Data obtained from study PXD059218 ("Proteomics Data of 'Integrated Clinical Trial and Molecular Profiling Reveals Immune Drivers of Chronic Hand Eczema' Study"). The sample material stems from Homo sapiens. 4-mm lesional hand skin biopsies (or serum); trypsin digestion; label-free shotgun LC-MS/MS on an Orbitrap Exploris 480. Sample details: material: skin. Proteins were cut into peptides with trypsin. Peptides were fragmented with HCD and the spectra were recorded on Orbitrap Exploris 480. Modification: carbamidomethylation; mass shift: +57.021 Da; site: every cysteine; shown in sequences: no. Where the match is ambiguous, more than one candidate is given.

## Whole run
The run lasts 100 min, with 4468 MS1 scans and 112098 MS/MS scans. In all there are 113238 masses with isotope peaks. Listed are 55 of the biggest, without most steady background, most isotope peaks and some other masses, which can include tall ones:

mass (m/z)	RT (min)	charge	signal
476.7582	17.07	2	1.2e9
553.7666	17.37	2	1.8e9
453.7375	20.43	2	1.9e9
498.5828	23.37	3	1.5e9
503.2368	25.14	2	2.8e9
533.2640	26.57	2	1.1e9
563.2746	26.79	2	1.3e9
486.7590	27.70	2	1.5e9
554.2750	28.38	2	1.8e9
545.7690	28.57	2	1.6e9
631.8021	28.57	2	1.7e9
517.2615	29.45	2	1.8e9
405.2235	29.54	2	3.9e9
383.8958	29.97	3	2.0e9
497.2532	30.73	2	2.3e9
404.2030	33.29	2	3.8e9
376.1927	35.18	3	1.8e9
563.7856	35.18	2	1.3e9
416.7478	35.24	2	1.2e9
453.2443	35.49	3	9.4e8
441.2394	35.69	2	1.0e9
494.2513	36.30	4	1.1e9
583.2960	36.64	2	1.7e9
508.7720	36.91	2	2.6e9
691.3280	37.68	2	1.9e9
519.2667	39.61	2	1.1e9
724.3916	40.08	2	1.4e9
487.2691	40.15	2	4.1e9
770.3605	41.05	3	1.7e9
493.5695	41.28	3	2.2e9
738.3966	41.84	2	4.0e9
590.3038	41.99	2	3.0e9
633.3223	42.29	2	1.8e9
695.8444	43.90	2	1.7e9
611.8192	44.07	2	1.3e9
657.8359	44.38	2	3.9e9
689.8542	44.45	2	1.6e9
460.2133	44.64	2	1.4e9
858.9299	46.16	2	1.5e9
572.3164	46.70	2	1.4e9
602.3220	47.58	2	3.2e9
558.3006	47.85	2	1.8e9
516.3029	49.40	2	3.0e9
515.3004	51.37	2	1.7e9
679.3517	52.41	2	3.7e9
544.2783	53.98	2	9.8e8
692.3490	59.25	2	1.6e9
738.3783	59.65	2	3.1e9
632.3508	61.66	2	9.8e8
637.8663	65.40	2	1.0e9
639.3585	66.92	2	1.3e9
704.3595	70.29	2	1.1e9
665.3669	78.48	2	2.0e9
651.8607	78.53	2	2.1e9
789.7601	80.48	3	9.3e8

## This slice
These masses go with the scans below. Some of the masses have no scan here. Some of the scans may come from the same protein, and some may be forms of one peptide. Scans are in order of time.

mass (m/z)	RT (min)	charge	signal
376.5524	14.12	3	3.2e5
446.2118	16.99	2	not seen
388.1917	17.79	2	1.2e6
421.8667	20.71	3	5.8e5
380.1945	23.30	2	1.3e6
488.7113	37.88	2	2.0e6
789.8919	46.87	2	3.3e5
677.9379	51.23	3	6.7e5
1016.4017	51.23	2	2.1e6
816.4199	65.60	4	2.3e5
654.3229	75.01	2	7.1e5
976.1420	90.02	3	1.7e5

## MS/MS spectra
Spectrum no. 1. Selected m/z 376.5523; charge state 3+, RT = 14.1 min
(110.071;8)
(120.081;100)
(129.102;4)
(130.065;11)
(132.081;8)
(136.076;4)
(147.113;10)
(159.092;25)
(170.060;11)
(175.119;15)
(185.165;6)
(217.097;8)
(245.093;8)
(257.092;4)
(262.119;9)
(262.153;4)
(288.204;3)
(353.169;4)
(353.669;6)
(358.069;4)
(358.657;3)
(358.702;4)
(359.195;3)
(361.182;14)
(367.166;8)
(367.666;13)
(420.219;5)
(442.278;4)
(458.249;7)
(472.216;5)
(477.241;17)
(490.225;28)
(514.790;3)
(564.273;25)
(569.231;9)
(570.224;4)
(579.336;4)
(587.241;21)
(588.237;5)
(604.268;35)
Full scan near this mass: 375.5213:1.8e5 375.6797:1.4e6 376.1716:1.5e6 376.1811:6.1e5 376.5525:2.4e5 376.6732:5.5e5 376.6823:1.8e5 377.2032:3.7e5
Ion assignments:
175.119: y1+
110.071: imm(H)
458.249: y8++
185.165: a2+
358.702: y6++
579.336: y5+
442.278: y4+
514.790: y9++
Top candidate: VIAQHHVAPR, highly likely, 90%
From: F-box only protein 50 (NCCRP1, Q6ZVX7)

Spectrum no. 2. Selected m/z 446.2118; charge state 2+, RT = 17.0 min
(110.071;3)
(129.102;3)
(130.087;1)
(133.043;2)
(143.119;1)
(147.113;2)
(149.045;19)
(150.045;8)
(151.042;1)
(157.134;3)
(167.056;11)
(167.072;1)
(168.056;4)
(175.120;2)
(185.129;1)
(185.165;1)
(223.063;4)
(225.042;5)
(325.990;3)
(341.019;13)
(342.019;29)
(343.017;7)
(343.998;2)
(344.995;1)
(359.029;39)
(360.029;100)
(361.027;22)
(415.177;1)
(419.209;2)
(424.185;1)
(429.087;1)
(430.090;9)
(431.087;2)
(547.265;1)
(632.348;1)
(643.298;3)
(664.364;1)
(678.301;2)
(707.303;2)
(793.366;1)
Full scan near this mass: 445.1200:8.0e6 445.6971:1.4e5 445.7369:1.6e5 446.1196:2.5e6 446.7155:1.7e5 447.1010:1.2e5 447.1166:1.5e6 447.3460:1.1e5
Ion assignments:
157.134: a2+
643.298: y5-CH4SO+
175.120: y1+
419.209: y3+
133.043: imm(C(cam))
707.303: y5+
547.265: y4+
185.129: b2+
Top candidate: ALCQPM(ox)R, highly likely, 90%
From: Spectrin beta chain, non-erythrocytic 2 (SPTBN2, O15020)

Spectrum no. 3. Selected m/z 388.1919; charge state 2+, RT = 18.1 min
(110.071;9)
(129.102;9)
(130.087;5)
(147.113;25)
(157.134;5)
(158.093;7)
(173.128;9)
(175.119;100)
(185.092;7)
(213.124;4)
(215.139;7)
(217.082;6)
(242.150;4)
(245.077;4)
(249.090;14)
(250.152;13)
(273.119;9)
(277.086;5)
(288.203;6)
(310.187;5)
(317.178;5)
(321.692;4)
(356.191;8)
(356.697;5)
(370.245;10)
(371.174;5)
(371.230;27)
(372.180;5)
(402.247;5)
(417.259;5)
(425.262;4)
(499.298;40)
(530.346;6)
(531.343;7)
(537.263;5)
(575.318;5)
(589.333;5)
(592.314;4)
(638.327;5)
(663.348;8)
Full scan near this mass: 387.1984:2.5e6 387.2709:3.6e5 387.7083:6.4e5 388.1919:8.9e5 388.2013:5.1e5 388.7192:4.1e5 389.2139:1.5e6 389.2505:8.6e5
Ion assignments:
175.119: y1+
499.298: y5+
249.090: a2+
250.152: y5++
356.191: precursor-CH4SO++
158.093: y1-NH3+
288.203: y2+
537.263: b6-CH4SO+
277.086: b2+
402.247: y4+
Top candidate: M(ox)EPGGLR, almost certain, 98%
From: F-box only protein 50 (NCCRP1, Q6ZVX7)

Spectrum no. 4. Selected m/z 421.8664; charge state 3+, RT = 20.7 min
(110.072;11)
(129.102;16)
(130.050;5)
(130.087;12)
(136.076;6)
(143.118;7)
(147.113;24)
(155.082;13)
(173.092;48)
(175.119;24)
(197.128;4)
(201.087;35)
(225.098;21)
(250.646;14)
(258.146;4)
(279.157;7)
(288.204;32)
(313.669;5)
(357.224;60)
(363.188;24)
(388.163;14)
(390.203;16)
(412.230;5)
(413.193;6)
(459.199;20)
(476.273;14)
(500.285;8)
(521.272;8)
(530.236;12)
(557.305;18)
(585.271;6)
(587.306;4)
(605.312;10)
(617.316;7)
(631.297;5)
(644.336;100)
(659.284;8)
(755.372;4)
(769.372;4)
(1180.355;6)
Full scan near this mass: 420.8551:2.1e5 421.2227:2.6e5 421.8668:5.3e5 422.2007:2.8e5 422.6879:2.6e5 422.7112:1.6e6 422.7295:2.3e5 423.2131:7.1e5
Ion assignments:
173.092: y3-H2O++
147.113: y1+
363.188: y3+
225.098: b2+
459.199: b4+
129.102: y1-H2O+
476.273: y4+
388.163: b3+
130.087: y1-NH3+
530.236: b5+
110.072: imm(H)
605.312: y5+
659.284: b6+
136.076: imm(Y)
258.146: y2-H2O+
587.306: y5-H2O+
Top candidate: SHYAAEEISEK, almost certain, 99%
From: Spectrin beta chain, non-erythrocytic 2 (SPTBN2, O15020)

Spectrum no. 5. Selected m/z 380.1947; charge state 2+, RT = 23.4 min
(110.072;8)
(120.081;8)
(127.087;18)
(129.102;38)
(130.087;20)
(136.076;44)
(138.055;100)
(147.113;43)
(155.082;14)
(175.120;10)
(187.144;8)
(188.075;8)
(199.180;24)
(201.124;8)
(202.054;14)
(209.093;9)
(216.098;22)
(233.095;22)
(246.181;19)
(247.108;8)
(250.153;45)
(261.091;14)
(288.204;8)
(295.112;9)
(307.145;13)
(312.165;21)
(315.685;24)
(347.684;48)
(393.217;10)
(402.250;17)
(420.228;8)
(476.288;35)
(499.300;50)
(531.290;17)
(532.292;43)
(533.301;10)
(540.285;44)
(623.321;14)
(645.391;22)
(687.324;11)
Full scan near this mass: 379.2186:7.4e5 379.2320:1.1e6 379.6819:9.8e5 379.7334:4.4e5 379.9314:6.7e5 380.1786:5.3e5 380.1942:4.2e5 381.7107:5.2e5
Compared with scan 3, this peptide measures about 15.99 Da lighter. Recurring here: that scan's y1+, y2+, y4+, y5+ and y5++. Moved by the same mass: that scan's b2+ to 261.091.
Ion assignments:
499.300: y5+
250.153: y5++
233.095: a2+
402.250: y4+
261.091: b2+
175.120: y1+
288.204: y2+
Top candidate: MEPGGLR, highly likely, 85%
From: F-box only protein 50 (NCCRP1, Q6ZVX7)

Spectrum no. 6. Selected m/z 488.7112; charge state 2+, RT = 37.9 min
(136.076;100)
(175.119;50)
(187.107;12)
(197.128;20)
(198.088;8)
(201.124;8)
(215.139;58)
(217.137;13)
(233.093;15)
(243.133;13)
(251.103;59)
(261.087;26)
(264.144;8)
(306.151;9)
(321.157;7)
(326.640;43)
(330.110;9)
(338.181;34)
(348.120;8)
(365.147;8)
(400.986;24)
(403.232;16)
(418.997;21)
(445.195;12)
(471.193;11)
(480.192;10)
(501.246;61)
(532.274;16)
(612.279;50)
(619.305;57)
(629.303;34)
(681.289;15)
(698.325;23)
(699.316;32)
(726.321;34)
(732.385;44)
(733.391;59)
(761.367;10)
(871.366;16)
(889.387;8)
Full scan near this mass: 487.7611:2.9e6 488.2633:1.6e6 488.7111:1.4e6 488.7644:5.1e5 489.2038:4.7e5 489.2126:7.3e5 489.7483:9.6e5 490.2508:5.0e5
Ion assignments:
136.076: imm(Y)
501.246: y3+
251.103: internal-YS
175.119: y1+
612.279: y4-NH3+
338.181: y2+
629.303: y4+
699.316: y5-NH3+
261.087: b2+
698.325: y5-H2O+
233.093: a2+
330.110: b3-H2O+
348.120: b3+
321.157: y2-NH3+
Top candidate: D(-h2o)YSQYYR, more likely than not, 70% or DYS(-h2o)QYYR, less likely, 20%
These differ only in where the modification sits.
From: Keratin, type I cytoskeletal 17 (KRT17, Q04695) (or a close relative)

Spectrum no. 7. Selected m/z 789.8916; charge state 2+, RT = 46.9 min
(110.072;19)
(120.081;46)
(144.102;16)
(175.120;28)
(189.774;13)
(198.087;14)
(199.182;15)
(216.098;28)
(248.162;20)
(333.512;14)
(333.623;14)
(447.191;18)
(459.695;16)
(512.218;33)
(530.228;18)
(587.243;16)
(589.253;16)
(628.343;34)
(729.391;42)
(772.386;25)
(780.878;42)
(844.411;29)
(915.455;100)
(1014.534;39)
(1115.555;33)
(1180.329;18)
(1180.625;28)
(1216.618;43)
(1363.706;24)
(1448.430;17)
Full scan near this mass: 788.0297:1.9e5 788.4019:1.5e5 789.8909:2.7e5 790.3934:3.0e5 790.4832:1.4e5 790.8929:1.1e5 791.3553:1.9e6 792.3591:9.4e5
Ion assignments:
915.455: y8+
120.081: imm(F)
1216.618: y11+
780.878: precursor-H2O++
729.391: y6+
1014.534: y9+
628.343: y5+
1115.555: y10+
844.411: y7+
216.098: b2+
175.120: y1+
1363.706: y12+
447.191: b4-NH3+
198.087: b2-H2O+
Top candidate: QSFTTVADTPENLR, almost certain, 99%
From: Isoform 2 of Nebulette (NEBL, O76041-2)

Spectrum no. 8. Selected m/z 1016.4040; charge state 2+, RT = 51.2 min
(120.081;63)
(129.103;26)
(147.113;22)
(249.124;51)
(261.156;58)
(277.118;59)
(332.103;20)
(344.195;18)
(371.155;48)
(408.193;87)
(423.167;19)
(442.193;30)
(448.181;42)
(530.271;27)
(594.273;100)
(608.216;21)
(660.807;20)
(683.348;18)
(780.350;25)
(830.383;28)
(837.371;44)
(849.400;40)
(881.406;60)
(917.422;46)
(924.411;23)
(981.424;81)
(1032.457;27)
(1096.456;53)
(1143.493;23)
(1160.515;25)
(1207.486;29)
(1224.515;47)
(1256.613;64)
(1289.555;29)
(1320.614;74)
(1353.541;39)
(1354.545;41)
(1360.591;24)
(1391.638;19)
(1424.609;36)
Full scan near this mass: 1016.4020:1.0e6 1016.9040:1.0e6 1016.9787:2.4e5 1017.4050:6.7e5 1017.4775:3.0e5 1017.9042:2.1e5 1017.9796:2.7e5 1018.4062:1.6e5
Ion assignments:
594.273: y4+
408.193: y3+
981.424: y8+
120.081: imm(F)
277.118: b2+
261.156: y2+
1096.456: y9+
249.124: a2+
1224.515: y10+
837.371: y6+
448.181: b4+
1354.545: y11+ M+1
1353.541: y11+
1424.609: y12+
1207.486: y10-NH3+
1289.555: y11-CH4SO+
1032.457: y9-CH4SO+
530.271: y4-CH4SO+
129.103: y1-H2O+
1160.515: y10-CH4SO+
780.350: y5+
1360.591: y12-CH4SO+
924.411: y7+
147.113: y1+
608.216: b5+
332.103: internal-GNC
344.195: y3-CH4SO+
Top candidate: FEGNCAEQDGSGWWM(ox)NK, almost certain, 99%
From: Fibrinogen gamma chain (FGG, P02679)

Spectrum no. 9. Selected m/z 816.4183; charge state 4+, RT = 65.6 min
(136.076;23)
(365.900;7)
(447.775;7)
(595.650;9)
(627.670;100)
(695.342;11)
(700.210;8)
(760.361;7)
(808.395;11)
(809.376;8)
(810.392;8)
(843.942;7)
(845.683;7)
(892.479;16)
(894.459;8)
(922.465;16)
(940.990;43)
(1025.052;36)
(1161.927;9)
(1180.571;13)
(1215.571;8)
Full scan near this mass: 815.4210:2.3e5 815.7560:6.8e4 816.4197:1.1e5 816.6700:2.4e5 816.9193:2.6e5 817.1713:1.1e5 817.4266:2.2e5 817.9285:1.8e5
Ion assignments:
627.670: y17+++
940.990: y17++
1025.052: y19++
136.076: imm(Y)
892.479: y16++
922.465: b9+
695.342: b7+
809.376: b8+
894.459: y24+++
843.942: y15++
Top candidate: SPNPEGINIYEPAPPTGPTQRPLETLGNFR, highly likely, 90%
From: F-box only protein 50 (NCCRP1, Q6ZVX7)

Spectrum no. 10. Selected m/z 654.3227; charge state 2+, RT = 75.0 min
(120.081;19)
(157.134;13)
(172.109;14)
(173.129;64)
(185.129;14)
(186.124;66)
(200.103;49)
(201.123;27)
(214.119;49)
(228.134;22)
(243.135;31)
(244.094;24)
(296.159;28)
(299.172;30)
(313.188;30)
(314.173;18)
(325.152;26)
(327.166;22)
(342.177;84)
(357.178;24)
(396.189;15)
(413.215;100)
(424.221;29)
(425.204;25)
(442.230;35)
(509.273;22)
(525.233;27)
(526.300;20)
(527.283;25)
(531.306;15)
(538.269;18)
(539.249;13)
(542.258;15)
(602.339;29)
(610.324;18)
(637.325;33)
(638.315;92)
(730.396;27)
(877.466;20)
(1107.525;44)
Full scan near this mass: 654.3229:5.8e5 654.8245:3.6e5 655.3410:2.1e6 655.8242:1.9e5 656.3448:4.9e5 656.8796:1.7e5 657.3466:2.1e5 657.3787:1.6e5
Ion assignments:
173.129: a2+
1107.525: y9+
602.339: y5+
730.396: y6+
201.123: b2+
877.466: y7+
120.081: imm(F)
531.306: y4+
Top candidate: SLDDFQAWLGR, almost certain, 99%
From: Spectrin beta chain, non-erythrocytic 2 (SPTBN2, O15020)

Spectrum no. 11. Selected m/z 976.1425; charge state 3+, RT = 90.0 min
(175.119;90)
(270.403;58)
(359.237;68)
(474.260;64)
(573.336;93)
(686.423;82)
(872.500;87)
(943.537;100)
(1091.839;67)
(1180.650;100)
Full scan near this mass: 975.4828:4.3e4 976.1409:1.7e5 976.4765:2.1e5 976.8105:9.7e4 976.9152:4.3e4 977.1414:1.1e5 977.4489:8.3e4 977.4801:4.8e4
Ion assignments:
943.537: y8+
573.336: y5+
175.119: y1+
872.500: y7+
686.423: y6+
359.237: y3+
Top candidate: LAQAASLYQFQADANDM(ox)EAWLVDALR, highly likely, 90%
From: Spectrin beta chain, non-erythrocytic 2 (SPTBN2, O15020)

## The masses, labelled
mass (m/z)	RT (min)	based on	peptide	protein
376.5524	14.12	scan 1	VIAQHHVAPR	NCCRP1
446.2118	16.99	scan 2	ALCQPM(ox)R	SPTBN2
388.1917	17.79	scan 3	M(ox)EPGGLR	NCCRP1
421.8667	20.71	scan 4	SHYAAEEISEK	SPTBN2
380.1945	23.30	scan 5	MEPGGLR	NCCRP1
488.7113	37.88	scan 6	D(-h2o)YSQYYR (site uncertain)	KRT17 (or a close relative)
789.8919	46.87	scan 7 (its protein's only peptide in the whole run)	QSFTTVADTPENLR	NEBL (rests on one peptide)
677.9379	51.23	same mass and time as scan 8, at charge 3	FEGNCAEQDGSGWWM(ox)NK	FGG
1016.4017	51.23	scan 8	FEGNCAEQDGSGWWM(ox)NK	FGG
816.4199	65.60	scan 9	SPNPEGINIYEPAPPTGPTQRPLETLGNFR	NCCRP1
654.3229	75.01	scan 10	SLDDFQAWLGR	SPTBN2
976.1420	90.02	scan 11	LAQAASLYQFQADANDM(ox)EAWLVDALR	SPTBN2

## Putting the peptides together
- Scans 1, 3, 5 and 9: 3 peptides of F-box only protein 50 (NCCRP1, Q6ZVX7). These scans cover residues 108-137, 208-217 and 254-260 of its 275 residues.
- Scans 2, 4, 10 and 11: 4 peptides of Spectrin beta chain, non-erythrocytic 2 (SPTBN2, O15020). These scans cover residues 743-768, 1073-1083, 1472-1478 and 1977-1987 of its 2390 residues.